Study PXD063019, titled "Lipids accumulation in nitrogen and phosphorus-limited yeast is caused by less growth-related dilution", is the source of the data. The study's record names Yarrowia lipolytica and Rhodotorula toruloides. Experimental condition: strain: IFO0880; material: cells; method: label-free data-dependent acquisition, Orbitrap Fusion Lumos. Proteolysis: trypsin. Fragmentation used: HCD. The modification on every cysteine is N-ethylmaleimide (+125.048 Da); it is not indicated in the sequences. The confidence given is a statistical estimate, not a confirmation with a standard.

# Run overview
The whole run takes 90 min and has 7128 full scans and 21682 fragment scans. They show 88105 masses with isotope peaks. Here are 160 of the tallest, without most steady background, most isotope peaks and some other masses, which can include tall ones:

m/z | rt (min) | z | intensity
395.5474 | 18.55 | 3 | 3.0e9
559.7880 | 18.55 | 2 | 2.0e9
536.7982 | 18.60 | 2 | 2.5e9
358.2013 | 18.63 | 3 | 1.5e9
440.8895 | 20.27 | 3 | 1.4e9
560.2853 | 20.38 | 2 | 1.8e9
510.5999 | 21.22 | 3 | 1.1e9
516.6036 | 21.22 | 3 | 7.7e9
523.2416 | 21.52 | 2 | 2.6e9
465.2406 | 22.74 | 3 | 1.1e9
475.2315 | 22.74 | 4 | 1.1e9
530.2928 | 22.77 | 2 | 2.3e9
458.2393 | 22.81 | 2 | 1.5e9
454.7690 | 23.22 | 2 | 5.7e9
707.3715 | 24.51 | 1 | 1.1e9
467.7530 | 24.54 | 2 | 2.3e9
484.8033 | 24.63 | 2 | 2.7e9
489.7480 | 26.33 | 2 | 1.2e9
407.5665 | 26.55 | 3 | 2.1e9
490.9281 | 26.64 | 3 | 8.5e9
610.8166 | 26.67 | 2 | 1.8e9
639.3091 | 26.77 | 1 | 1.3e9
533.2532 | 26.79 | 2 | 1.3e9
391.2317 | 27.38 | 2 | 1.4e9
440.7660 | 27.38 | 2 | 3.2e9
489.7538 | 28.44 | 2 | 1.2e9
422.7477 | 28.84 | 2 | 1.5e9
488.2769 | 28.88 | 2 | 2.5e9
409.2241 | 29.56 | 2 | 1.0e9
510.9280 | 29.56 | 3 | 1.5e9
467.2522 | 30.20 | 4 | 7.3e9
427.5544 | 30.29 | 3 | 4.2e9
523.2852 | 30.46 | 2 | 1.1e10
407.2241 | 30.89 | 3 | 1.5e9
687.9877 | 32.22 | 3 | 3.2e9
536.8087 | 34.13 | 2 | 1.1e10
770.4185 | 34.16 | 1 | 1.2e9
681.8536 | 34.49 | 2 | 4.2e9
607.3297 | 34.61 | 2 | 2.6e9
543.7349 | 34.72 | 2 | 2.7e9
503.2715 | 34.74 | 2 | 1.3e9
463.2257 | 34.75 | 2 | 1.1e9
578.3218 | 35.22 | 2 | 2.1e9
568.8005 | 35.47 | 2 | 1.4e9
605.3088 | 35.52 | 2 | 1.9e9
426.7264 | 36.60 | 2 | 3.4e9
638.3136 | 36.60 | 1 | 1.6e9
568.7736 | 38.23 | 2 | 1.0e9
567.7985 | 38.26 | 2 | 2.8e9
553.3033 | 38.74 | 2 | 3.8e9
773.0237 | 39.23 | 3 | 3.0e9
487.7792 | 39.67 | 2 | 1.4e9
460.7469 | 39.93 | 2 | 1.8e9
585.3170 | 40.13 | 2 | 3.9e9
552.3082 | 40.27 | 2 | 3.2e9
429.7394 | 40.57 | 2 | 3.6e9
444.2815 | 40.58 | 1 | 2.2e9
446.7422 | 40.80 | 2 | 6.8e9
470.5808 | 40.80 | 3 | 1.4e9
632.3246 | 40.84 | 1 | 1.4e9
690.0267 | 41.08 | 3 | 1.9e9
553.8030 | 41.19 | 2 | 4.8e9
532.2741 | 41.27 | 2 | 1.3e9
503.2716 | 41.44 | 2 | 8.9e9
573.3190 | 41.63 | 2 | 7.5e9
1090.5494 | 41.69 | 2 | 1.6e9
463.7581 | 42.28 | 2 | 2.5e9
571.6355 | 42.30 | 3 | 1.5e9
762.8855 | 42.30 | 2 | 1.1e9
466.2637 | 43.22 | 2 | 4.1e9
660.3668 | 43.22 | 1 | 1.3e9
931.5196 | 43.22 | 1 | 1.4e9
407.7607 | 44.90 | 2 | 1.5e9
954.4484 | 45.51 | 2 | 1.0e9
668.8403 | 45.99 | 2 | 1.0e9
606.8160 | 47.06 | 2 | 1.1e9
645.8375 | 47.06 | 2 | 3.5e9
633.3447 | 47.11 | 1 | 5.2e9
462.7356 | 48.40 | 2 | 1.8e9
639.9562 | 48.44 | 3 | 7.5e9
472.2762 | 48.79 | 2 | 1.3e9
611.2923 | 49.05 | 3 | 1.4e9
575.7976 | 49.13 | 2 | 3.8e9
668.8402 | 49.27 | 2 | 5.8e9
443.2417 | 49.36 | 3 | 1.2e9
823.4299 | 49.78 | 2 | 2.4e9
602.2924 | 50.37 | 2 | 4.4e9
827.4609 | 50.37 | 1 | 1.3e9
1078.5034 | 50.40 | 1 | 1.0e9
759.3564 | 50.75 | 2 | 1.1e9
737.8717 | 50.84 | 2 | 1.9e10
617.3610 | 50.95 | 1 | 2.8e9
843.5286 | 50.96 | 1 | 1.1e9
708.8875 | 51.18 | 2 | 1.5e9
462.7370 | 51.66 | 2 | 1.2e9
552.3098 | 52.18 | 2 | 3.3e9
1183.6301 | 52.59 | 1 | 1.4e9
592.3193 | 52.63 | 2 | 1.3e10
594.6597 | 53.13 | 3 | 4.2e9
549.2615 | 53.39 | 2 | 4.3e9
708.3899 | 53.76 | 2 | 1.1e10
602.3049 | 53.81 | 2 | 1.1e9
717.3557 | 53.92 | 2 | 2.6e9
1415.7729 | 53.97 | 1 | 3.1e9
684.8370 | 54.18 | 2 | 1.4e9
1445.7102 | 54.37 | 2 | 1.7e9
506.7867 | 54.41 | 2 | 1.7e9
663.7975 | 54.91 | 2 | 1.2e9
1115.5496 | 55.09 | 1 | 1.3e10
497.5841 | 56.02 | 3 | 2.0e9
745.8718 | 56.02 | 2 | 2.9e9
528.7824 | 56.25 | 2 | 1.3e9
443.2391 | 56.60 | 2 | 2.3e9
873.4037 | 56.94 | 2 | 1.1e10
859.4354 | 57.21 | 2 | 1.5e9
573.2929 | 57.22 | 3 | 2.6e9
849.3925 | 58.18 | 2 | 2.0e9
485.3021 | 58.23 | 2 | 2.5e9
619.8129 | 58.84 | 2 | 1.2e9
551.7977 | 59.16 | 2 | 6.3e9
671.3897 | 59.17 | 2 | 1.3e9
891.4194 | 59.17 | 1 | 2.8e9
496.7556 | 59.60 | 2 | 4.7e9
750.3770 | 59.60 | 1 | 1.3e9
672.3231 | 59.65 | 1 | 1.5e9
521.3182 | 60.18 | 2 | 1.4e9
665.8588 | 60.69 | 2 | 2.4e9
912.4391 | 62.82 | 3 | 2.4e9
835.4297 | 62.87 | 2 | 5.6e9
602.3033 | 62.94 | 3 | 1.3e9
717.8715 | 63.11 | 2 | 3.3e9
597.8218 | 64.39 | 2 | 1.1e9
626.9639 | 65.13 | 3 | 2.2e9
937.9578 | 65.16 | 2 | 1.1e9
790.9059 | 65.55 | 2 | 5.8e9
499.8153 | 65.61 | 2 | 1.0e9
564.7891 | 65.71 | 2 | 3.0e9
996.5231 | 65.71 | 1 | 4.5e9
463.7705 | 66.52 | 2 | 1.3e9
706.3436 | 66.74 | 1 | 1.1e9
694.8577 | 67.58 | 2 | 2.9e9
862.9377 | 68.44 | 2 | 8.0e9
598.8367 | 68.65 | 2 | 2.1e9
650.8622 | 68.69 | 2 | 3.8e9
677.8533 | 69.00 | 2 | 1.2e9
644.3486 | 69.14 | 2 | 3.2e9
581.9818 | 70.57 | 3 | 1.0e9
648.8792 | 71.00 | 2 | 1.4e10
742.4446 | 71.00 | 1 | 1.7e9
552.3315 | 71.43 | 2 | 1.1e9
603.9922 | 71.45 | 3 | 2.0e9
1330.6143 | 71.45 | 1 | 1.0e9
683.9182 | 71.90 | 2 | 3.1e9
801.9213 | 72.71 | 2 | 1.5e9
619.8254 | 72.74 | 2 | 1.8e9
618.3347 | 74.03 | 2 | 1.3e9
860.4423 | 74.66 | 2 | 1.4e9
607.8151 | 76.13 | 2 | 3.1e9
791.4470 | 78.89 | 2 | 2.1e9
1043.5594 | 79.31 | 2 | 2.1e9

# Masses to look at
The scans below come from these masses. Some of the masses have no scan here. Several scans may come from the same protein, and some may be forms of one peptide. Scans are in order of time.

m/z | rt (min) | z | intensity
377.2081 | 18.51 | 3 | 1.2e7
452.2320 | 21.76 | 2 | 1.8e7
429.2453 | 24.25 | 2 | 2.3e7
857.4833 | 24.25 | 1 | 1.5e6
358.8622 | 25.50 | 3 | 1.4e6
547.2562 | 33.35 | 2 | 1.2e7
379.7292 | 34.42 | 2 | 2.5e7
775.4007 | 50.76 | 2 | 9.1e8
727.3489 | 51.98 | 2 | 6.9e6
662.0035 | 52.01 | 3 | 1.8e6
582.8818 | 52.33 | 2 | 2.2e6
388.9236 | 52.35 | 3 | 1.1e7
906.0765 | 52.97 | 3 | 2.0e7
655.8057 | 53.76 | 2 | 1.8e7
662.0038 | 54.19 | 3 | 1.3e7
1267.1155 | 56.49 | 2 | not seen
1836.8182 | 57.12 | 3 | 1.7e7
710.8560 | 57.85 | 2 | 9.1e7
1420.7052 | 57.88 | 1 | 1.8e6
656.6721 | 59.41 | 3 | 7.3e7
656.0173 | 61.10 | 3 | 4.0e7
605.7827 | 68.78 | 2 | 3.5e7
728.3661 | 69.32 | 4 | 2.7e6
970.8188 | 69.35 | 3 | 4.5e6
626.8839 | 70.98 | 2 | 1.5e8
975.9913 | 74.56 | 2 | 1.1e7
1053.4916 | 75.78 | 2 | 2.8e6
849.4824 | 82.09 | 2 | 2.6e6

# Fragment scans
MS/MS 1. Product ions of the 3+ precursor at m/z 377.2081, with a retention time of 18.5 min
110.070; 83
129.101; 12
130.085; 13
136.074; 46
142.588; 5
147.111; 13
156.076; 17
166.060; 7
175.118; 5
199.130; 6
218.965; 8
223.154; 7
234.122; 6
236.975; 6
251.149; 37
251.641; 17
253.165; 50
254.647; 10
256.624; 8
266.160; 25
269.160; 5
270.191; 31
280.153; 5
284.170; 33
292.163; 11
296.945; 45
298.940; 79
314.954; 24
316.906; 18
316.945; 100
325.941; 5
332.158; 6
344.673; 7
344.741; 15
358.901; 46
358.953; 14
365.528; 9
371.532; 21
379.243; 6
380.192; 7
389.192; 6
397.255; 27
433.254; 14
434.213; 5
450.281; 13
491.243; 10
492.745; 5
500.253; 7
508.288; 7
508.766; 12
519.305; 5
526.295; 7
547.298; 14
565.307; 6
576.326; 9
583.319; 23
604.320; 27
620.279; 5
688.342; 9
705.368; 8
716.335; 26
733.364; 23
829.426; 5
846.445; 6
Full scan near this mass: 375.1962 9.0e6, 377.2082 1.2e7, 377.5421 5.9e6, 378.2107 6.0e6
Fragment assignments: 110.070: imm. H | 129.101: y(1)-H2O+ | 130.085: y(1)-NH3+ | 136.074: imm. Y | 142.588: y(2)++ | 147.111: y(1)+ | 199.130: y(3)++ | 223.154: int LH-CO | 251.149: int LH | 253.165: b(2)-NH3+ | 254.647: y(4)-H2O++ | 266.160: y(2)-H2O+ | 270.191: b(2)+ | 284.170: y(2)+ | 292.163: y(5)++ | 371.532: prec-NH3+++ | 379.243: y(3)-H2O+ | 380.192: int ELH | 397.255: y(3)+ | 433.254: b(3)+ | 434.213: int RYN | 500.253: y(8)-NH3++ | 508.288: y(4)-H2O+ | 508.766: y(8)++ | 519.305: a(4)+ | 526.295: y(4)+ | 547.298: b(4)+ | 565.307: y(5)-H2O+ | 576.326: a(5)+ | 583.319: y(5)+ | 604.320: b(5)+ | 705.368: a(6)+ | 716.335: b(6)-NH3+ | 733.364: b(6)+ | 829.426: b(7)-NH3+ | 846.445: b(7)+
Candidate: LRYNGELHK
Estimated probability: 0.99
Source protein: BY PROTMAP: gi|342320526|gb|EGU12466.1| ATP dependent helicase [Rhodotorula glutinis ATCC 204091] (FGENESH: predicted gene_7.148, A0A0K3CH32)

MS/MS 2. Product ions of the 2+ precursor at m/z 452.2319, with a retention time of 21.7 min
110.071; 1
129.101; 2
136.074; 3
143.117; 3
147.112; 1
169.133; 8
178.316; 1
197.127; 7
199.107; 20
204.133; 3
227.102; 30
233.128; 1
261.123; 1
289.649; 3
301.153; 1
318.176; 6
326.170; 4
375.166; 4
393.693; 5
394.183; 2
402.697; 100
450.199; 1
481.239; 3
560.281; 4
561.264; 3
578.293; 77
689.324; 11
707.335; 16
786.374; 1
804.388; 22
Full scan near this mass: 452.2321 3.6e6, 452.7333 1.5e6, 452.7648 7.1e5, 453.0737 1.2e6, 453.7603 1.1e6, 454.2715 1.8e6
Fragment assignments: 129.101: y(1)-H2O+ | 136.074: imm. Y | 147.112: y(1)+ | 169.133: a(2)+ | 197.127: b(2)+ | 199.107: int PE-CO | 204.133: y(2)+ | 227.102: int PE | 233.128: int PY-CO | 261.123: int PY | 289.649: y(5)++ | 301.153: y(3)-NH3+ | 318.176: y(3)+ | 326.170: b(3)+ | 375.166: int PYN | 393.693: y(7)-H2O++ | 394.183: y(7)-NH3++ | 402.697: y(7)++ | 481.239: y(4)+ | 561.264: y(5)-NH3+ | 578.293: y(5)+ | 689.324: y(6)-H2O+ | 707.335: y(6)+ | 786.374: y(7)-H2O+ | 804.388: y(7)+
Candidate: VPEPYNGK
Estimated probability: 0.99
Source protein: Putative ribosomal protein L6 (FGENESH: predicted gene_13.170, A0A0K3CLE7)

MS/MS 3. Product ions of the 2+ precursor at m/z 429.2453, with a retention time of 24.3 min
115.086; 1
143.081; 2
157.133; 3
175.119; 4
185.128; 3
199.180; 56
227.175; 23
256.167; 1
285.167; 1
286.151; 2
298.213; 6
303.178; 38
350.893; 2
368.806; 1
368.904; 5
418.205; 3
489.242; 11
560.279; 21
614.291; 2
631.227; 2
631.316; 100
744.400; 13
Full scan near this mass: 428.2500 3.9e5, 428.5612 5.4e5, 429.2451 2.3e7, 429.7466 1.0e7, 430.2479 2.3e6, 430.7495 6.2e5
Fragment assignments: 115.086: int AA-CO | 143.081: int AA | 157.133: int LA-CO | 175.119: y(1)+ | 185.128: int LA | 199.180: a(2)+ | 227.175: b(2)+ | 256.167: int LAA | 285.167: y(2)-H2O+ | 286.151: y(2)-NH3+ | 298.213: b(3)+ | 303.178: y(2)+ | 418.205: y(3)+ | 489.242: y(4)+ | 560.279: y(5)+ | 614.291: y(6)-NH3+ | 631.316: y(6)+ | 744.400: y(7)+
Candidate: LLAAADQR
Estimated probability: 0.99
Source protein: Putative ATP-binding cassette ABC transporter (FGENESH: predicted gene_6.318, A0A0K3CG85)

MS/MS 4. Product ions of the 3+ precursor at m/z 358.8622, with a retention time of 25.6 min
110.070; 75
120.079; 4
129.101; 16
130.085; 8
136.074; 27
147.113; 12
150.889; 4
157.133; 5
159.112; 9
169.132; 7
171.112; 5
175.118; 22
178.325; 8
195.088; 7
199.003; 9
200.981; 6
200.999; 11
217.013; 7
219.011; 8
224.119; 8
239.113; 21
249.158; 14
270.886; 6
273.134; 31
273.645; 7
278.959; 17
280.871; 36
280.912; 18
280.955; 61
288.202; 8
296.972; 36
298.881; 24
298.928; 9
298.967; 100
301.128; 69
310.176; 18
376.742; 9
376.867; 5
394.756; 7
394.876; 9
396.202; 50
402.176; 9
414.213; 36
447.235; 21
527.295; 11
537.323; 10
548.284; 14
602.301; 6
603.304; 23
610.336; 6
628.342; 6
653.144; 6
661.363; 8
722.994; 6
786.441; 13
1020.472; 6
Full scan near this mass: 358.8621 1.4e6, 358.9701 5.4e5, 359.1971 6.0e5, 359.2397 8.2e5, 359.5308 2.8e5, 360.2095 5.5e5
Fragment assignments: 110.070: imm. H | 129.101: y(1)-H2O+ | 130.085: y(1)-NH3+ | 136.074: imm. Y | 147.113: y(1)+ | 224.119: y(3)++ | 239.113: int TH | 273.134: a(2)+ | 301.128: b(2)+ | 310.176: y(2)+ | 396.202: b(3)-H2O+ | 402.176: int THY | 414.213: b(3)+ | 447.235: y(3)+ | 527.295: b(4)+ | 548.284: y(4)+ | 610.336: b(5)-H2O+ | 628.342: b(5)+ | 661.363: y(5)+
Candidate: HYLLTHYK
Estimated probability: 0.99
Source protein: BY PROTMAP: gi|342320526|gb|EGU12466.1| ATP dependent helicase [Rhodotorula glutinis ATCC 204091] (FGENESH: predicted gene_7.148, A0A0K3CH32)

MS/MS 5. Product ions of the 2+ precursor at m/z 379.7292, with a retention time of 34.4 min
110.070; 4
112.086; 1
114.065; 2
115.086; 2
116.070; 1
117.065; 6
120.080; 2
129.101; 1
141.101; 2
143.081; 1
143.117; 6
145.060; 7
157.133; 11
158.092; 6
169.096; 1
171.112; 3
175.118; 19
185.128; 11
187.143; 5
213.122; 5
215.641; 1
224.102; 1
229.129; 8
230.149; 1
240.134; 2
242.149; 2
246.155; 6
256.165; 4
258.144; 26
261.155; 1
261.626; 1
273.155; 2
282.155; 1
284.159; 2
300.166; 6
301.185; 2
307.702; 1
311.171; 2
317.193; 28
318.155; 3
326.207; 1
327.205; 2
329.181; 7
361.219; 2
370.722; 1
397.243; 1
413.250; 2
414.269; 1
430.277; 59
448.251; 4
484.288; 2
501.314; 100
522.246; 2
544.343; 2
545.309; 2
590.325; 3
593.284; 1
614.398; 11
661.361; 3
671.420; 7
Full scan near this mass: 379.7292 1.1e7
Fragment assignments: 112.086: imm. R-NH3 | 115.086: int AA-CO | 117.065: a(2)+ | 143.081: int AA | 143.117: int GL-CO | 145.060: b(2)+ | 157.133: int LA-CO | 158.092: y(1)-NH3+ | 171.112: int GL | 175.118: y(1)+ | 185.128: int LA | 215.641: y(4)++ | 229.129: y(2)-NH3+ | 230.149: a(3)+ | 240.134: b(3)-H2O+ | 242.149: int GLA | 246.155: y(2)+ | 256.165: int ALA | 258.144: b(3)+ | 300.166: y(3)-NH3+ | 301.185: a(4)+ | 307.702: y(6)++ | 311.171: b(4)-H2O+ | 317.193: y(3)+ | 329.181: b(4)+ | 370.722: prec-H2O++ | 413.250: y(4)-NH3+ | 430.277: y(4)+ | 484.288: y(5)-NH3+ | 501.314: y(5)+ | 614.398: y(6)+ | 671.420: y(7)+
Candidate: SGLALAAR
Estimated probability: 0.99
Source protein: Putative ATP-binding cassette ABC transporter (FGENESH: predicted gene_6.318, A0A0K3CG85)

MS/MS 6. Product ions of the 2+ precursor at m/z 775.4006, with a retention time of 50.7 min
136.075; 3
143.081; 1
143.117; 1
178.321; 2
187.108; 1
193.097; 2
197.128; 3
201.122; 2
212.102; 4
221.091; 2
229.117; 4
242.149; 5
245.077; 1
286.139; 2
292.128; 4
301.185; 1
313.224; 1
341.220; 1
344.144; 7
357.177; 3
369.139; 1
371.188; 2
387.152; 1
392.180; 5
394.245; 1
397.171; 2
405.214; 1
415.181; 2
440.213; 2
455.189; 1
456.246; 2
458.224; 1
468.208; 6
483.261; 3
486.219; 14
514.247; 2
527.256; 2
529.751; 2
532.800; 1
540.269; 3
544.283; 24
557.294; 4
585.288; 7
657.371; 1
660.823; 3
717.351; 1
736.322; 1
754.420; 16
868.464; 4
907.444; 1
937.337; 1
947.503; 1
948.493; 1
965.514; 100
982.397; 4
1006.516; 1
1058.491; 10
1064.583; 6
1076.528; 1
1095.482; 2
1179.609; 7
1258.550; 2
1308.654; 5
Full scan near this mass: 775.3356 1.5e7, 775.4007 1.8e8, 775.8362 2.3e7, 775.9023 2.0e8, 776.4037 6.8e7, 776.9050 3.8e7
Fragment assignments: 143.081: b(2)+ | 197.128: int VP | 201.122: int VE-CO | 212.102: int PN | 229.117: int VE | 242.149: b(3)+ | 245.077: int ED | 344.144: int VED | 371.188: b(4)+ | 415.181: int AVED | 458.224: a(5)+ | 468.208: b(5)-H2O+ | 483.261: y(9)++ | 486.219: b(5)+ | 527.256: y(5)-NH3+ | 532.800: y(10)++ | 544.283: y(5)+ | 557.294: a(6)+ | 585.288: b(6)+ | 657.371: y(6)+ | 754.420: y(7)+ | 868.464: y(8)+ | 947.503: y(9)-H2O+ | 948.493: y(9)-NH3+ | 965.514: y(9)+ | 1006.516: b(10)+ | 1064.583: y(10)+ | 1179.609: y(11)+ | 1308.654: y(12)+
Candidate: AAVEDVPNPLPGQSR
Estimated probability: 0.99
Source protein: Putative ribosomal protein L6 (FGENESH: predicted gene_13.170, A0A0K3CLE7)

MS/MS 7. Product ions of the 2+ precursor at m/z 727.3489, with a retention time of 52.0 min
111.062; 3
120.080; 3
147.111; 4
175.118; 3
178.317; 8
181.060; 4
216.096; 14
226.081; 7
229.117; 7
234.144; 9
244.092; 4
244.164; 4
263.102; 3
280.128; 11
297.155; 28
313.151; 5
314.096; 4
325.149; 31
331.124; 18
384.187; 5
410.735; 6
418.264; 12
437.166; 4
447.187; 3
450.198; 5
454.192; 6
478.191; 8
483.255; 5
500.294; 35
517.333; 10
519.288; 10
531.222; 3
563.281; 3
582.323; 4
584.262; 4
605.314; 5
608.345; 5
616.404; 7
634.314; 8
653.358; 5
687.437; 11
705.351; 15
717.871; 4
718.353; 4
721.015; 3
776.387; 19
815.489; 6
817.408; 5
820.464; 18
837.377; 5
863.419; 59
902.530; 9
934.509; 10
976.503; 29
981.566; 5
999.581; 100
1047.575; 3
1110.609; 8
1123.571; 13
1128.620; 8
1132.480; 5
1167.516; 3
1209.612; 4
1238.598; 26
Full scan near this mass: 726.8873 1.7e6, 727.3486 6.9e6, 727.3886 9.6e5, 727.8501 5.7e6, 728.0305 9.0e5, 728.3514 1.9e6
Fragment assignments: 120.080: imm. F | 175.118: y(1)+ | 216.096: b(2)+ | 314.096: b(3)-NH3+ | 331.124: b(3)+ | 450.198: a(4)+ | 478.191: b(4)+ | 519.288: y(5)+ | 634.314: y(6)+ | 705.351: y(7)+ | 776.387: y(8)+ | 863.419: y(9)+ | 976.503: y(10)+ | 1123.571: y(11)+ | 1238.598: y(12)+
Candidate: SQDFLSAADSASVR
Estimated probability: 0.99
Source protein: BY PROTMAP: gi|342320526|gb|EGU12466.1| ATP dependent helicase [Rhodotorula glutinis ATCC 204091] (FGENESH: predicted gene_7.148, A0A0K3CH32)

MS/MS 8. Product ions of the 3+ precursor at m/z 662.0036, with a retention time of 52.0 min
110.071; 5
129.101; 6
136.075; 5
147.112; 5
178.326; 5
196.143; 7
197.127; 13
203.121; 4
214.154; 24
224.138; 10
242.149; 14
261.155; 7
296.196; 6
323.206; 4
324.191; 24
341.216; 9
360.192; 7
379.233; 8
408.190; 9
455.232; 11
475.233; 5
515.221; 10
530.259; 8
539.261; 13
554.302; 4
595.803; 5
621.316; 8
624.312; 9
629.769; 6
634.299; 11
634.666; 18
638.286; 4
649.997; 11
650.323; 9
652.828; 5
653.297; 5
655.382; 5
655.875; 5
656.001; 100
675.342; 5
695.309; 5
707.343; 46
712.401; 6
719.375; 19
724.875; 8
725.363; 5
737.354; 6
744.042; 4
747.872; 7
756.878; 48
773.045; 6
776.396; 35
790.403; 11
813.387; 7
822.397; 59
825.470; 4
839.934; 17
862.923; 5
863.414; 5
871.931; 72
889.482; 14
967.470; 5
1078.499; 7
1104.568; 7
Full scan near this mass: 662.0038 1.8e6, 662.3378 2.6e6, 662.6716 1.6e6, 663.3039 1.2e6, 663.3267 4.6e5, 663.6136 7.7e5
Fragment assignments: 110.071: imm. H | 129.101: y(1)-H2O+ | 147.112: y(1)+ | 214.154: a(2)+ | 224.138: b(2)-H2O+ | 242.149: b(2)+ | 261.155: y(2)+ | 323.206: b(3)-H2O+ | 324.191: b(3)-NH3+ | 341.216: b(3)+ | 360.192: y(6)++ | 408.190: y(3)+ | 455.232: b(4)-NH3+ | 475.233: b(9)-H2O++ | 539.261: b(10)-H2O++ | 554.302: b(5)-NH3+ | 595.803: b(11)-H2O++ | 621.316: y(11)++ | 624.312: b(12)-H2O++ | 656.001: prec-H2O+++ | 675.342: y(13)-CH4SO++ | 707.343: y(13)++ | 712.401: y(7)-CH4SO+ | 719.375: y(6)+ | 724.875: y(14)-CH4SO++ | 725.363: b(7)-H2O+ | 747.872: y(14)-H2O++ | 756.878: y(14)++ | 776.396: y(7)+ | 813.387: y(15)-H2O++ | 822.397: y(15)++ | 839.934: y(16)-CH4SO++ | 862.923: y(16)-H2O++ | 863.414: b(8)-NH3+ | 871.931: y(16)++ | 889.482: y(8)+ | 967.470: b(9)+ | 1078.499: b(10)-NH3+ | 1104.568: y(10)+
Candidate: QLVMVGDHSQLGPTIM(ox)NK
Estimated probability: 0.99
Source protein: BY PROTMAP: gi|342320526|gb|EGU12466.1| ATP dependent helicase [Rhodotorula glutinis ATCC 204091] (FGENESH: predicted gene_7.148, A0A0K3CH32)

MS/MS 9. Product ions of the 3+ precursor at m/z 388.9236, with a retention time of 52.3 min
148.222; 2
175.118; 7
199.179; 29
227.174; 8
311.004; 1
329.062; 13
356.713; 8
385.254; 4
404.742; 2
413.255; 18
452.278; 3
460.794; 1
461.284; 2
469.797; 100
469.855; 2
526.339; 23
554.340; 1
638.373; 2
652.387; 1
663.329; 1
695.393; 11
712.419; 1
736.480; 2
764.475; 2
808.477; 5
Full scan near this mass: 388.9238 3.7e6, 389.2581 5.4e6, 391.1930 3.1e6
Fragment assignments: 175.118: y(1)+ | 199.179: a(2)+ | 227.174: b(2)+ | 356.713: y(6)++ | 385.254: y(3)+ | 404.742: y(7)-NH3++ | 413.255: y(7)++ | 461.284: y(8)-NH3++ | 469.797: y(8)++ | 526.339: y(9)++ | 638.373: y(5)-NH3+ | 695.393: y(6)-NH3+ | 712.419: y(6)+ | 808.477: y(7)-NH3+
Candidate: LILLGNRPIR
Estimated probability: 0.99
Source protein: BY PROTMAP: gi|342320526|gb|EGU12466.1| ATP dependent helicase [Rhodotorula glutinis ATCC 204091] (FGENESH: predicted gene_7.148, A0A0K3CH32)

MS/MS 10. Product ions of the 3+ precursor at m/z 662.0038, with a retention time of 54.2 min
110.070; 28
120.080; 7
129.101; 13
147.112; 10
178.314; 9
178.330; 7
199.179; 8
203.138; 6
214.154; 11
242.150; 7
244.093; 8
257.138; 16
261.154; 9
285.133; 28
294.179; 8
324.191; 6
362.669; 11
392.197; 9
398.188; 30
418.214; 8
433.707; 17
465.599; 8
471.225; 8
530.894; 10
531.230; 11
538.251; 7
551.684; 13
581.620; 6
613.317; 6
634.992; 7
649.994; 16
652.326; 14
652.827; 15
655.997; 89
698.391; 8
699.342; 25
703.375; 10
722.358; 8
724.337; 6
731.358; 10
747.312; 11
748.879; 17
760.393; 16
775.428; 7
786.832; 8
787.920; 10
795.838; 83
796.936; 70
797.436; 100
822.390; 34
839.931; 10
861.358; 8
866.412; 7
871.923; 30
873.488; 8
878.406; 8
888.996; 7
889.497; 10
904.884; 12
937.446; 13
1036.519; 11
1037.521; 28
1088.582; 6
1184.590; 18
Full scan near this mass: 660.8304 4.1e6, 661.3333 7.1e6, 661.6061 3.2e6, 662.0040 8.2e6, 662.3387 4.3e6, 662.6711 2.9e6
Same precursor as scan 8, but 2 min later. A modification may sit on another residue here, which would move the fragments between the two sites. Recurring here: that scan's b(2)+, y(1)+, y(2)+, y(15)++ and y(16)++.
Fragment assignments: 110.070: imm. H | 129.101: y(1)-H2O+ | 147.112: y(1)+ | 214.154: a(2)+ | 242.150: b(2)+ | 261.154: y(2)+ | 324.191: b(3)-NH3+ | 392.197: y(3)+ | 471.225: b(4)-NH3+ | 581.620: y(16)+++ | 613.317: y(11)++ | 655.997: prec-H2O+++ | 699.342: y(13)++ | 703.375: y(6)+ | 731.358: b(14)-H2O++ | 748.879: y(14)++ | 760.393: y(7)+ | 822.390: y(15)++ | 839.931: y(16)-CH4SO++ | 871.923: y(16)++ | 873.488: y(8)+ | 878.406: b(8)-H2O+ | 1088.582: y(10)+
Candidate: QLVM(ox)VGDHSQLGPTIMNK
Estimated probability: 0.99
Source protein: BY PROTMAP: gi|342320526|gb|EGU12466.1| ATP dependent helicase [Rhodotorula glutinis ATCC 204091] (FGENESH: predicted gene_7.148, A0A0K3CH32)

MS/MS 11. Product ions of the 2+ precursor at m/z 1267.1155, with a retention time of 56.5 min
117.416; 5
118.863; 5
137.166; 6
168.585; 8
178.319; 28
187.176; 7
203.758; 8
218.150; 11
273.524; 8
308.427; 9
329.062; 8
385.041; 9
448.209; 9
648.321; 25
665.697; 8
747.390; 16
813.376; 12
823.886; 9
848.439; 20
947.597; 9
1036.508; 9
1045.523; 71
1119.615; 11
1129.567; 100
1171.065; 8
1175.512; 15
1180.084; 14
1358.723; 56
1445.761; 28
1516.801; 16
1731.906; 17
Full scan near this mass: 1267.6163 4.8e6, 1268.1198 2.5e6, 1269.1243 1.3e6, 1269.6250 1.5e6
Fragment assignments: 218.150: y(2)+ | 448.209: y(4)+ | 648.321: y(6)+ | 747.390: y(7)+ | 848.439: y(8)+ | 1036.508: y(23)-H2O++ | 1045.523: y(23)++ | 1119.615: y(11)+ | 1129.567: y(25)++ | 1171.065: y(26)-H2O++ | 1175.512: b(14)+ | 1180.084: y(26)++ | 1358.723: y(14)+ | 1445.761: y(15)+ | 1516.801: y(16)+ | 1731.906: y(19)+
Candidate: SSTPAPSSSGSAASPAAGTLTVSIDDAK
Estimated probability: 0.90
Source protein: Putative ribosomal protein L6 (FGENESH: predicted gene_13.170, A0A0K3CLE7)

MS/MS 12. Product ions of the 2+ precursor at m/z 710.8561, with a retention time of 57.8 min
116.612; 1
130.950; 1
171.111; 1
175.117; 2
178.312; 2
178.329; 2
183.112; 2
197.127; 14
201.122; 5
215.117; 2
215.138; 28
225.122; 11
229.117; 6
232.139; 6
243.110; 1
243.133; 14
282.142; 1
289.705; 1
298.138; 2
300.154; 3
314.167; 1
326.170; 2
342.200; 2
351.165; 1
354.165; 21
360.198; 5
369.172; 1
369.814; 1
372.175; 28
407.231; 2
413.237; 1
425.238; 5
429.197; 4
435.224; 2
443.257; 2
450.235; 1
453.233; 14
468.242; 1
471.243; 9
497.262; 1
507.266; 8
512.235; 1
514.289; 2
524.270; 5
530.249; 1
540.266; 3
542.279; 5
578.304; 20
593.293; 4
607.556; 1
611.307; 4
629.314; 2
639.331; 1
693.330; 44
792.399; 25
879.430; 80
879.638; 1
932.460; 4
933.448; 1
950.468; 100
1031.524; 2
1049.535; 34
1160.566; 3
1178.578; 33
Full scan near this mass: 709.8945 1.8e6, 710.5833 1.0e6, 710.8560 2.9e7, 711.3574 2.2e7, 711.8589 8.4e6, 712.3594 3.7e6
Fragment assignments: 171.111: int VA | 175.117: y(1)+ | 201.122: int EV-CO | 215.138: a(2)+ | 225.122: b(2)-H2O+ | 229.117: int EV | 232.139: y(2)+ | 243.133: b(2)+ | 282.142: int EVA-H2O | 300.154: int EVA | 342.200: int IEV | 354.165: b(3)-H2O+ | 360.198: y(3)+ | 372.175: b(3)+ | 413.237: int IEVA | 453.233: b(4)-H2O+ | 471.243: b(4)+ | 507.266: y(4)+ | 514.289: a(5)+ | 524.270: b(5)-H2O+ | 542.279: b(5)+ | 578.304: y(5)+ | 611.307: b(6)-H2O+ | 629.314: b(6)+ | 693.330: y(6)+ | 792.399: y(7)+ | 879.430: y(8)+ | 932.460: y(9)-H2O+ | 933.448: y(9)-NH3+ | 950.468: y(9)+ | 1031.524: y(10)-H2O+ | 1049.535: y(10)+ | 1160.566: y(11)-H2O+ | 1178.578: y(11)+
Candidate: EIEVASVDAFQGR
Estimated probability: 0.99
Source protein: BY PROTMAP: gi|342320526|gb|EGU12466.1| ATP dependent helicase [Rhodotorula glutinis ATCC 204091] (FGENESH: predicted gene_7.148, A0A0K3CH32)

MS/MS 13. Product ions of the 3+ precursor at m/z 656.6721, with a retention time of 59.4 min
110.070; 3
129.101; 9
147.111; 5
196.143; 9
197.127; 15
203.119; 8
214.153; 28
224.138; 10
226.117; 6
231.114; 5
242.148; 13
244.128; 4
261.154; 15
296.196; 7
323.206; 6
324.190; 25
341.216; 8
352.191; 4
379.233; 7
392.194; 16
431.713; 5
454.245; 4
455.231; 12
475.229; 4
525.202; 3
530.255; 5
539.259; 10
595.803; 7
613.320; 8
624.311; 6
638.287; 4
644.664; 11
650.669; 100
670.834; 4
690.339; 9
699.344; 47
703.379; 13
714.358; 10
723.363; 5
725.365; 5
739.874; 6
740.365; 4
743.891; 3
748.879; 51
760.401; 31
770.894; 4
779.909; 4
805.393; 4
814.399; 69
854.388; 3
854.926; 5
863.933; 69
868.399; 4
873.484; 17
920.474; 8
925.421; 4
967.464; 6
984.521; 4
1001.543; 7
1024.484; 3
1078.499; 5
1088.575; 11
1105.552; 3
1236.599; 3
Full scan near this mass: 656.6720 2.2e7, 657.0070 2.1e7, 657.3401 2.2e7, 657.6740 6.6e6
Compared with scan 8, this peptide measures about 15.99 Da lighter. The peaks in common include that scan's b(2)+, b(3)+, b(9)+, y(1)+ and y(2)+. Moved by the same mass, divided by the ion's charge: scan 8's y(3)+ to 392.194, y(6)+ to 703.379, y(6)++ to 352.191, y(7)+ to 760.401, y(8)+ to 873.484.
Fragment assignments: 110.070: imm. H | 129.101: y(1)-H2O+ | 147.111: y(1)+ | 203.119: int VM-CO | 214.153: a(2)+ | 224.138: b(2)-H2O+ | 231.114: int VM | 242.148: b(2)+ | 244.128: y(2)-NH3+ | 261.154: y(2)+ | 323.206: b(3)-H2O+ | 324.190: b(3)-NH3+ | 341.216: b(3)+ | 352.191: y(6)++ | 392.194: y(3)+ | 431.713: b(8)-H2O++ | 454.245: b(4)-H2O+ | 455.231: b(4)-NH3+ | 475.229: b(9)-H2O++ | 539.259: b(10)-H2O++ | 595.803: b(11)-H2O++ | 613.320: y(11)++ | 624.311: b(12)-H2O++ | 650.669: prec-H2O+++ | 670.834: y(12)++ | 690.339: y(13)-H2O++ | 699.344: y(13)++ | 703.379: y(6)+ | 723.363: b(14)-H2O++ | 725.365: b(7)-H2O+ | 739.874: y(14)-H2O++ | 740.365: y(14)-NH3++ | 748.879: y(14)++ | 760.401: y(7)+ | 779.909: b(15)-H2O++ | 805.393: y(15)-H2O++ | 814.399: y(15)++ | 854.926: y(16)-H2O++ | 863.933: y(16)++ | 873.484: y(8)+ | 920.474: y(17)++ | 967.464: b(9)+ | 984.521: y(9)-NH3+ | 1001.543: y(9)+ | 1078.499: b(10)-NH3+ | 1088.575: y(10)+
Candidate: QLVMVGDHSQLGPTIMNK
Estimated probability: 0.99
Source protein: BY PROTMAP: gi|342320526|gb|EGU12466.1| ATP dependent helicase [Rhodotorula glutinis ATCC 204091] (FGENESH: predicted gene_7.148, A0A0K3CH32)

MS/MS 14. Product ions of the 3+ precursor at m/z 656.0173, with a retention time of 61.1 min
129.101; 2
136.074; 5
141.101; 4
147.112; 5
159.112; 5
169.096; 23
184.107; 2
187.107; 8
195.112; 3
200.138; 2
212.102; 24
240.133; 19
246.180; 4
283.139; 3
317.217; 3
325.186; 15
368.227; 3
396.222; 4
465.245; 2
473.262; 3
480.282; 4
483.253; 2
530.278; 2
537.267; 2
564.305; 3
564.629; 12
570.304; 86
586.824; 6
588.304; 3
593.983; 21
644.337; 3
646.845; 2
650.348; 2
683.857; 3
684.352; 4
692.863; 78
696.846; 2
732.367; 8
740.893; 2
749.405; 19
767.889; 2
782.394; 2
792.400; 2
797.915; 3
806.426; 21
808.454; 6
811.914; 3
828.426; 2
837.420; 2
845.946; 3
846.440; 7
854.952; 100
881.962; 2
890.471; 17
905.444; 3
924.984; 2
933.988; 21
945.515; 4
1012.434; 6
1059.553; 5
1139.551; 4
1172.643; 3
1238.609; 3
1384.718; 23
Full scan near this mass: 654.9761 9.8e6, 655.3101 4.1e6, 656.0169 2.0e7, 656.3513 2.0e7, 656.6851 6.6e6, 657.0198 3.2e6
Fragment assignments: 129.101: y(1)-H2O+ | 136.074: imm. Y | 147.112: y(1)+ | 159.112: y(3)++ | 169.096: b(2)-H2O+ | 184.107: int PN-CO | 187.107: b(2)+ | 212.102: int PN | 240.133: b(3)-H2O+ | 246.180: y(2)+ | 283.139: int APN | 317.217: y(3)+ | 325.186: int PNL | 396.222: y(7)-NH3++ | 473.262: y(8)++ | 480.282: y(4)+ | 530.278: y(9)++ | 537.267: int PNLPD | 564.305: b(6)-H2O+ | 570.304: y(15)+++ | 586.824: y(10)++ | 593.983: y(16)+++ | 644.337: y(11)++ | 650.348: prec-NH3+++ | 683.857: y(12)-H2O++ | 684.352: y(12)-NH3++ | 692.863: y(12)++ | 740.893: y(13)-NH3++ | 749.405: y(13)++ | 797.915: y(14)-NH3++ | 806.426: y(14)++ | 808.454: y(7)+ | 845.946: y(15)-H2O++ | 846.440: y(15)-NH3++ | 854.952: y(15)++ | 881.962: y(16)-NH3++ | 890.471: y(16)++ | 924.984: y(17)-H2O++ | 933.988: y(17)++ | 945.515: y(8)+ | 1059.553: y(9)+ | 1172.643: y(10)+ | 1384.718: y(12)+
Candidate: VSAPNLPDLNHSQIYAVK
Estimated probability: 0.99
Source protein: BY PROTMAP: gi|342320526|gb|EGU12466.1| ATP dependent helicase [Rhodotorula glutinis ATCC 204091] (FGENESH: predicted gene_7.148, A0A0K3CH32)

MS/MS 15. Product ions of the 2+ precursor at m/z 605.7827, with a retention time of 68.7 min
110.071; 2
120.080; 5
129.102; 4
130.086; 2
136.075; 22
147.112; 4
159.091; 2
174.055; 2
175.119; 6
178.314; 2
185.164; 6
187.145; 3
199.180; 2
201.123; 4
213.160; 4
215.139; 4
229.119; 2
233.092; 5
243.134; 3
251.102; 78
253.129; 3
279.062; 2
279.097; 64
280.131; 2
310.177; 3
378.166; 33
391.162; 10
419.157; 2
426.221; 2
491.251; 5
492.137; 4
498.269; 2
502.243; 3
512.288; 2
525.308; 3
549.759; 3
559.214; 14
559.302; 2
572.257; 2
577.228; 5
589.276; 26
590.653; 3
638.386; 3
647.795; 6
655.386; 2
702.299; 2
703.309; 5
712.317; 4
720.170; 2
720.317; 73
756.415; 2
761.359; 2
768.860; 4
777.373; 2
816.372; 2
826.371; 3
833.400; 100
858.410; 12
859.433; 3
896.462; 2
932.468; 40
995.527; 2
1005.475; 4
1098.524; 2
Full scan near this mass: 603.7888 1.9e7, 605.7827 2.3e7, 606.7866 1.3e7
Fragment assignments: 136.075: imm. Y | 175.119: y(1)+ | 185.164: int VI-CO | 213.160: int VI | 251.102: a(2)+ | 279.097: b(2)+ | 378.166: b(3)+ | 491.251: b(4)+ | 502.243: y(3)+ | 589.276: y(4)+ | 702.299: y(5)-H2O+ | 720.317: y(5)+ | 816.372: y(6)-NH3+ | 833.400: y(6)+ | 932.468: y(7)+
Candidate: DYVIMSCVR
Estimated probability: 0.99
Source protein: BY PROTMAP: gi|342320526|gb|EGU12466.1| ATP dependent helicase [Rhodotorula glutinis ATCC 204091] (FGENESH: predicted gene_7.148, A0A0K3CH32)

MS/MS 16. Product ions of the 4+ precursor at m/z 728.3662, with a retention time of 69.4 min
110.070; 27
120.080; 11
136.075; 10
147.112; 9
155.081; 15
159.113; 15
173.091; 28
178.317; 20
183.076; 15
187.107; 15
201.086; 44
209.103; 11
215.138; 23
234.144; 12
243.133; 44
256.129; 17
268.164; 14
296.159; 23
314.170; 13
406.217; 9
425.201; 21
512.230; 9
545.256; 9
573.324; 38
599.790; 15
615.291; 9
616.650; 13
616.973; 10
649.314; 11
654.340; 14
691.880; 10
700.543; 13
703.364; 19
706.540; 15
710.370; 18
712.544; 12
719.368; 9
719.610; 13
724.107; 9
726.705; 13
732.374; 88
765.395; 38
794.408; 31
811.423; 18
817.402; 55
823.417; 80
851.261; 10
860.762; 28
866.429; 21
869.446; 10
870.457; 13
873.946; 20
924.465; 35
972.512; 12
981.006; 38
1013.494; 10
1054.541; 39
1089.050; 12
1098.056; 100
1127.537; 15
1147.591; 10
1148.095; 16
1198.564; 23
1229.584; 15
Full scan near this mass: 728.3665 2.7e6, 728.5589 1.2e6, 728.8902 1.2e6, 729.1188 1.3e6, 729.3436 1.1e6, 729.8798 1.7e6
Fragment assignments: 110.070: imm. H | 120.080: imm. F | 147.112: y(1)+ | 159.113: int SV-CO | 173.091: a(2)+ | 183.076: b(2)-H2O+ | 187.107: int SV | 201.086: b(2)+ | 209.103: int HA | 215.138: int LT | 234.144: y(2)+ | 243.133: int LE | 296.159: b(3)-H2O+ | 314.170: b(3)+ | 406.217: y(7)++ | 425.201: b(4)-H2O+ | 512.230: b(5)-H2O+ | 573.324: y(5)+ | 599.790: y(11)++ | 616.650: y(17)+++ | 649.314: y(12)++ | 654.340: y(18)+++ | 703.364: y(19)+++ | 724.107: prec-NH3++++ | 732.374: y(20)+++ | 765.395: y(21)+++ | 794.408: y(22)+++ | 811.423: y(7)+ | 817.402: y(15)++ | 823.417: y(23)+++ | 866.429: y(24)+++ | 873.946: y(16)++ | 924.465: y(17)++ | 981.006: y(18)++ | 1013.494: y(9)+ | 1054.541: y(19)++ | 1089.050: y(20)-H2O++ | 1098.056: y(20)++ | 1127.537: y(10)+ | 1147.591: y(21)++ | 1148.095: y(21)++ iso1 | 1198.564: y(11)+
Candidate: EALESSVSFLTLHAQVANSDTHPELSK
Estimated probability: 0.99
Source protein: BY PROTMAP: gi|342320526|gb|EGU12466.1| ATP dependent helicase [Rhodotorula glutinis ATCC 204091] (FGENESH: predicted gene_7.148, A0A0K3CH32)

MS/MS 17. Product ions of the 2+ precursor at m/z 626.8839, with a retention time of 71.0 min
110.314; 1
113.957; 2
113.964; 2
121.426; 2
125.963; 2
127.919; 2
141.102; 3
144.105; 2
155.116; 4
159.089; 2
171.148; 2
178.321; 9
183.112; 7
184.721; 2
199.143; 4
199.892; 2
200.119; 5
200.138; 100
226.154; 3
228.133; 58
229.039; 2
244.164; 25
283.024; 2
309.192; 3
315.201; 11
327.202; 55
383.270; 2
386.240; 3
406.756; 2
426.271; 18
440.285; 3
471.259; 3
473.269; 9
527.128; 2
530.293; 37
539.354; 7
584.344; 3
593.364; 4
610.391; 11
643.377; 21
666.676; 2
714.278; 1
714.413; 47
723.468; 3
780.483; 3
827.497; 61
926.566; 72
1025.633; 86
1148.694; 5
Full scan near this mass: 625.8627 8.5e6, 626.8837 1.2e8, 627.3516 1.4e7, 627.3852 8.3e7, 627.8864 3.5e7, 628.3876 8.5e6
Fragment assignments: 171.148: int VV-CO | 199.143: int VV | 200.138: a(2)+ | 226.154: y(2)-H2O+ | 228.133: b(2)+ | 244.164: y(2)+ | 309.192: b(3)-H2O+ | 315.201: y(3)+ | 327.202: b(3)+ | 386.240: y(4)+ | 426.271: b(4)+ | 473.269: y(5)+ | 530.293: y(6)+ | 539.354: b(5)+ | 593.364: b(6)-NH3+ | 610.391: b(6)+ | 643.377: y(7)+ | 714.413: y(8)+ | 723.468: b(7)+ | 827.497: y(9)+ | 926.566: y(10)+ | 1025.633: y(11)+
Candidate: NIVVLALGSAAPK
Estimated probability: 0.75
Other possibilities: NIVVIALGSAAPK, probability 0.20
The I/L forms fit the peaks equally well.
Source protein: Putative ATP-binding cassette ABC transporter (FGENESH: predicted gene_6.318, A0A0K3CG85)

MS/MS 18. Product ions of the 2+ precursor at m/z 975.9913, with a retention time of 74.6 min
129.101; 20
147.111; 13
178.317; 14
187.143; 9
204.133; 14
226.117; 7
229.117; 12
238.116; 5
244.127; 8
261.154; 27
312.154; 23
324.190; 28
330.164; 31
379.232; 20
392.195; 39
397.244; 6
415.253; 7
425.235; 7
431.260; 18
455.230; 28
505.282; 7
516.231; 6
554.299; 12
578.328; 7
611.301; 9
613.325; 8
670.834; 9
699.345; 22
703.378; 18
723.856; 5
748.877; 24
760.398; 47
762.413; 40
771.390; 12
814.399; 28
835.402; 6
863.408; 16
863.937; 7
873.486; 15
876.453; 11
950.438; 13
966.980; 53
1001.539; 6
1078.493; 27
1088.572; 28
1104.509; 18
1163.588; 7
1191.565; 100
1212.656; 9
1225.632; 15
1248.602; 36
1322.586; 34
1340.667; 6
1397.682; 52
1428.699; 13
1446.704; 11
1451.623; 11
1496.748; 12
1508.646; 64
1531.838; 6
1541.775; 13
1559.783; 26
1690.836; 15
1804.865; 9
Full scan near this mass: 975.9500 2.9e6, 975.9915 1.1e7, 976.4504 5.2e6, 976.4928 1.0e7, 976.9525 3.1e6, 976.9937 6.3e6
Compared with scan 13, this peptide measures about 17.03 Da lighter. Recurring here: scan 13's y(9)+, y(10)+, y(11)++, y(12)++, y(13)++, y(14)++, y(15)++ and y(16)++. Shifted by that mass: that scan's b(3)+ to 324.190, b(9)+ to 950.438.
Fragment assignments: 129.101: y(1)-H2O+ | 147.111: y(1)+ | 244.127: y(2)-NH3+ | 261.154: y(2)+ | 324.190: b(3)+ | 392.195: y(3)+ | 455.230: b(4)+ | 505.282: y(4)+ | 554.299: b(5)+ | 613.325: y(11)++ | 670.834: y(12)++ | 699.345: y(13)++ | 703.378: y(6)+ | 723.856: b(14)++ | 748.877: y(14)++ | 760.398: y(7)+ | 771.390: b(15)-H2O++ | 814.399: y(15)++ | 863.408: b(8)+ | 863.937: y(16)++ | 873.486: y(8)+ | 950.438: b(9)+ | 966.980: prec-H2O++ | 1001.539: y(9)+ | 1078.493: b(10)+ | 1088.572: y(10)+ | 1163.588: a(11)+ | 1191.565: b(11)+ | 1225.632: y(11)+ | 1248.602: b(12)+ | 1340.667: y(12)+ | 1397.682: y(13)+ | 1428.699: b(14)-H2O+ | 1446.704: b(14)+ | 1496.748: y(14)+ | 1541.775: b(15)-H2O+ | 1559.783: b(15)+ | 1690.836: b(16)+ | 1804.865: b(17)+
Candidate: (pyro)-QLVMVGDHSQLGPTIMNK
Estimated probability: 0.99
Source protein: BY PROTMAP: gi|342320526|gb|EGU12466.1| ATP dependent helicase [Rhodotorula glutinis ATCC 204091] (FGENESH: predicted gene_7.148, A0A0K3CH32)
Another precursor seems to contribute: LDTIGEMSCNPSFGGIGK [z=2] - 204.133: y(2)+ | 229.117: b(2)+ | 330.164: b(3)+ | 431.260: y(5)+ | 578.328: y(6)+ | 762.413: y(8)+ | 876.453: y(9)+ | 1104.509: y(10)+ | 1322.586: y(12)+ | 1451.623: y(13)+ | 1508.646: y(14)+

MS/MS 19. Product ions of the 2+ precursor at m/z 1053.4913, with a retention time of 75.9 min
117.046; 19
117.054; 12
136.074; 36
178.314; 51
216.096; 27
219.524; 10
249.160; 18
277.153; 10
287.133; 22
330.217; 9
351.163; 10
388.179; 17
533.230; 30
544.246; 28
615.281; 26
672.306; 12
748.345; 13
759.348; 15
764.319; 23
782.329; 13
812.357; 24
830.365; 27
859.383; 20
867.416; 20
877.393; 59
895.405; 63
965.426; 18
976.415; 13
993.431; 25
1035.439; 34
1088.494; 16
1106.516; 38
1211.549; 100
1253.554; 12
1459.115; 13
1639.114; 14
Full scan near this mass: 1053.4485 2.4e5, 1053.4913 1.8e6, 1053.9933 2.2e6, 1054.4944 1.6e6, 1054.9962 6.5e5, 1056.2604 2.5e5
Fragment assignments: 136.074: imm. Y | 216.096: b(2)+ | 277.153: int YL | 287.133: b(3)+ | 388.179: b(4)+ | 533.230: b(5)-H2O+ | 544.246: int PNFGQ | 615.281: int PNFGQA | 764.319: b(8)-H2O+ | 782.329: b(8)+ | 867.416: a(9)+ | 877.393: b(9)-H2O+ | 895.405: b(9)+ | 1088.494: b(11)-H2O+ | 1106.516: b(11)+ | 1211.549: y(12)+ | 1253.554: b(12)+
Candidate: SQATYSSGLPNFGQAGSAYLS
Estimated probability: 0.90
Source protein: BY PROTMAP: gi|342320526|gb|EGU12466.1| ATP dependent helicase [Rhodotorula glutinis ATCC 204091] (FGENESH: predicted gene_7.148, A0A0K3CH32)

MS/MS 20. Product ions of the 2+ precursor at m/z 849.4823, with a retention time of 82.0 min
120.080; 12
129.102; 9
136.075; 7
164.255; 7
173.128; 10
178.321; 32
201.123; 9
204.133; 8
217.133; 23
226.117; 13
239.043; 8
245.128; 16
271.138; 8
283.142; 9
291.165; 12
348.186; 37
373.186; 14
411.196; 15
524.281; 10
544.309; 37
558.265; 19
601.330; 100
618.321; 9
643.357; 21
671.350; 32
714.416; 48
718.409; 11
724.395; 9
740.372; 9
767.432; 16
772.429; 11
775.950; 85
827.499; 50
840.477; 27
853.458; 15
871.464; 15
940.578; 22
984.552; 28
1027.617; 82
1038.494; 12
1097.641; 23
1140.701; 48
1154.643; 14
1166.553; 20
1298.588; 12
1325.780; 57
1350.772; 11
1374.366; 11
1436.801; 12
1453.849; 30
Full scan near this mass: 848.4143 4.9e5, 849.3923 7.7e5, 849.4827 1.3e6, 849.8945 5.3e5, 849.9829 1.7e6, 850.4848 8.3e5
Fragment assignments: 120.080: imm. F | 129.102: y(1)-H2O+ | 173.128: int LS-CO | 201.123: int LS | 204.133: y(2)+ | 217.133: a(2)+ | 226.117: int PQ | 245.128: b(2)+ | 283.142: int PQG | 291.165: y(3)+ | 348.186: y(4)+ | 373.186: b(3)+ | 411.196: int PQGQ | 524.281: int PQGQL | 544.309: y(6)+ | 558.265: b(5)+ | 601.330: y(7)+ | 643.357: a(6)+ | 671.350: b(6)+ | 714.416: y(8)+ | 718.409: y(15)-H2O++ | 740.372: b(7)-H2O+ | 767.432: y(16)-NH3++ | 775.950: y(16)++ | 827.499: y(9)+ | 840.477: prec-H2O++ | 853.458: b(8)-H2O+ | 871.464: b(8)+ | 940.578: y(10)+ | 984.552: b(9)+ | 1027.617: y(11)+ | 1097.641: b(10)+ | 1140.701: y(12)+ | 1154.643: b(11)+ | 1325.780: y(14)+ | 1350.772: b(13)+ | 1436.801: y(15)-NH3+ | 1453.849: y(15)+
Candidate: FPQGQLSIILGPVGSGK
Estimated probability: 0.99
Source protein: Putative ATP-binding cassette ABC transporter (FGENESH: predicted gene_6.318, A0A0K3CG85)

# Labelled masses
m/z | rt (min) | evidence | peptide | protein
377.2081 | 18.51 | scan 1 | LRYNGELHK | BY PROTMAP: gi|342320526|gb|EGU12466.1| ATP dependent helicase [Rhodotorula glutinis ATCC 204091] (A0A0K3CH32)
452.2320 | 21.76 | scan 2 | VPEPYNGK | Putative ribosomal protein L6 (A0A0K3CLE7)
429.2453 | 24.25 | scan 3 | LLAAADQR | Putative ATP-binding cassette ABC transporter (A0A0K3CG85)
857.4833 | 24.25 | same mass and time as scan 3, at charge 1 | LLAAADQR | Putative ATP-binding cassette ABC transporter (A0A0K3CG85)
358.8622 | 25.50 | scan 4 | HYLLTHYK | BY PROTMAP: gi|342320526|gb|EGU12466.1| ATP dependent helicase [Rhodotorula glutinis ATCC 204091] (A0A0K3CH32)
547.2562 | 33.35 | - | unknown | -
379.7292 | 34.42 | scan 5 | SGLALAAR | Putative ATP-binding cassette ABC transporter (A0A0K3CG85)
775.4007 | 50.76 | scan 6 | AAVEDVPNPLPGQSR | Putative ribosomal protein L6 (A0A0K3CLE7)
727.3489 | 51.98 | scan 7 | SQDFLSAADSASVR | BY PROTMAP: gi|342320526|gb|EGU12466.1| ATP dependent helicase [Rhodotorula glutinis ATCC 204091] (A0A0K3CH32)
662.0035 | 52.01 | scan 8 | QLVMVGDHSQLGPTIM(ox)NK | BY PROTMAP: gi|342320526|gb|EGU12466.1| ATP dependent helicase [Rhodotorula glutinis ATCC 204091] (A0A0K3CH32)
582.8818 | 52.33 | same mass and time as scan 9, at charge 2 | LILLGNRPIR | BY PROTMAP: gi|342320526|gb|EGU12466.1| ATP dependent helicase [Rhodotorula glutinis ATCC 204091] (A0A0K3CH32)
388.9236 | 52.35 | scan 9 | LILLGNRPIR | BY PROTMAP: gi|342320526|gb|EGU12466.1| ATP dependent helicase [Rhodotorula glutinis ATCC 204091] (A0A0K3CH32)
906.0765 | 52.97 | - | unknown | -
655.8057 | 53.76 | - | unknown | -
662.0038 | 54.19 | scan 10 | QLVM(ox)VGDHSQLGPTIMNK | BY PROTMAP: gi|342320526|gb|EGU12466.1| ATP dependent helicase [Rhodotorula glutinis ATCC 204091] (A0A0K3CH32)
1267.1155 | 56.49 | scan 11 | SSTPAPSSSGSAASPAAGTLTVSIDDAK | Putative ribosomal protein L6 (A0A0K3CLE7)
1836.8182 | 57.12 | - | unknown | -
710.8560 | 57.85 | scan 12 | EIEVASVDAFQGR | BY PROTMAP: gi|342320526|gb|EGU12466.1| ATP dependent helicase [Rhodotorula glutinis ATCC 204091] (A0A0K3CH32)
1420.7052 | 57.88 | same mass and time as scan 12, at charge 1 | EIEVASVDAFQGR | BY PROTMAP: gi|342320526|gb|EGU12466.1| ATP dependent helicase [Rhodotorula glutinis ATCC 204091] (A0A0K3CH32)
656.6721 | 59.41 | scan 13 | QLVMVGDHSQLGPTIMNK | BY PROTMAP: gi|342320526|gb|EGU12466.1| ATP dependent helicase [Rhodotorula glutinis ATCC 204091] (A0A0K3CH32)
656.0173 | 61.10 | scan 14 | VSAPNLPDLNHSQIYAVK | BY PROTMAP: gi|342320526|gb|EGU12466.1| ATP dependent helicase [Rhodotorula glutinis ATCC 204091] (A0A0K3CH32)
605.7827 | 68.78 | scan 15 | DYVIMSCVR | BY PROTMAP: gi|342320526|gb|EGU12466.1| ATP dependent helicase [Rhodotorula glutinis ATCC 204091] (A0A0K3CH32)
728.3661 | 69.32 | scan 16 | EALESSVSFLTLHAQVANSDTHPELSK | BY PROTMAP: gi|342320526|gb|EGU12466.1| ATP dependent helicase [Rhodotorula glutinis ATCC 204091] (A0A0K3CH32)
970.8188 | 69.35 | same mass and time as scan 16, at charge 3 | EALESSVSFLTLHAQVANSDTHPELSK | BY PROTMAP: gi|342320526|gb|EGU12466.1| ATP dependent helicase [Rhodotorula glutinis ATCC 204091] (A0A0K3CH32)
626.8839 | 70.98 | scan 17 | NIVVLALGSAAPK (I or L uncertain) | Putative ATP-binding cassette ABC transporter (A0A0K3CG85)
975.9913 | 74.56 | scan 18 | (pyro)-QLVMVGDHSQLGPTIMNK | BY PROTMAP: gi|342320526|gb|EGU12466.1| ATP dependent helicase [Rhodotorula glutinis ATCC 204091] (A0A0K3CH32)
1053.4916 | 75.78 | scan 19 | SQATYSSGLPNFGQAGSAYLS | BY PROTMAP: gi|342320526|gb|EGU12466.1| ATP dependent helicase [Rhodotorula glutinis ATCC 204091] (A0A0K3CH32)
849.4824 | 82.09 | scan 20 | FPQGQLSIILGPVGSGK | Putative ATP-binding cassette ABC transporter (A0A0K3CG85)

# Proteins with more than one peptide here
- Scans 1, 4, 7, 8, 9, 10, 12, 13, 14, 15, 16, 18 and 19: 10 peptides of BY PROTMAP: gi|342320526|gb|EGU12466.1| ATP dependent helicase [Rhodotorula glutinis ATCC 204091] (FGENESH: predicted gene_7.148, A0A0K3CH32). These scans cover residues 356-364, 456-473, 543-569, 649-666, 681-690, 813-825, 828-836, 879-886, 973-993 and 1006-1019 of its 1086 residues.
- Scans 2, 6 and 11: 3 peptides of Putative ribosomal protein L6 (FGENESH: predicted gene_13.170, A0A0K3CLE7). These scans cover residues 91-118, 157-171 and 224-231 of its 248 residues.
- Scans 3, 5, 17 and 20: 4 peptides of Putative ATP-binding cassette ABC transporter (FGENESH: predicted gene_6.318, A0A0K3CG85). These scans cover residues 147-154, 648-655, 826-842 and 2089-2101 of its 2179 residues.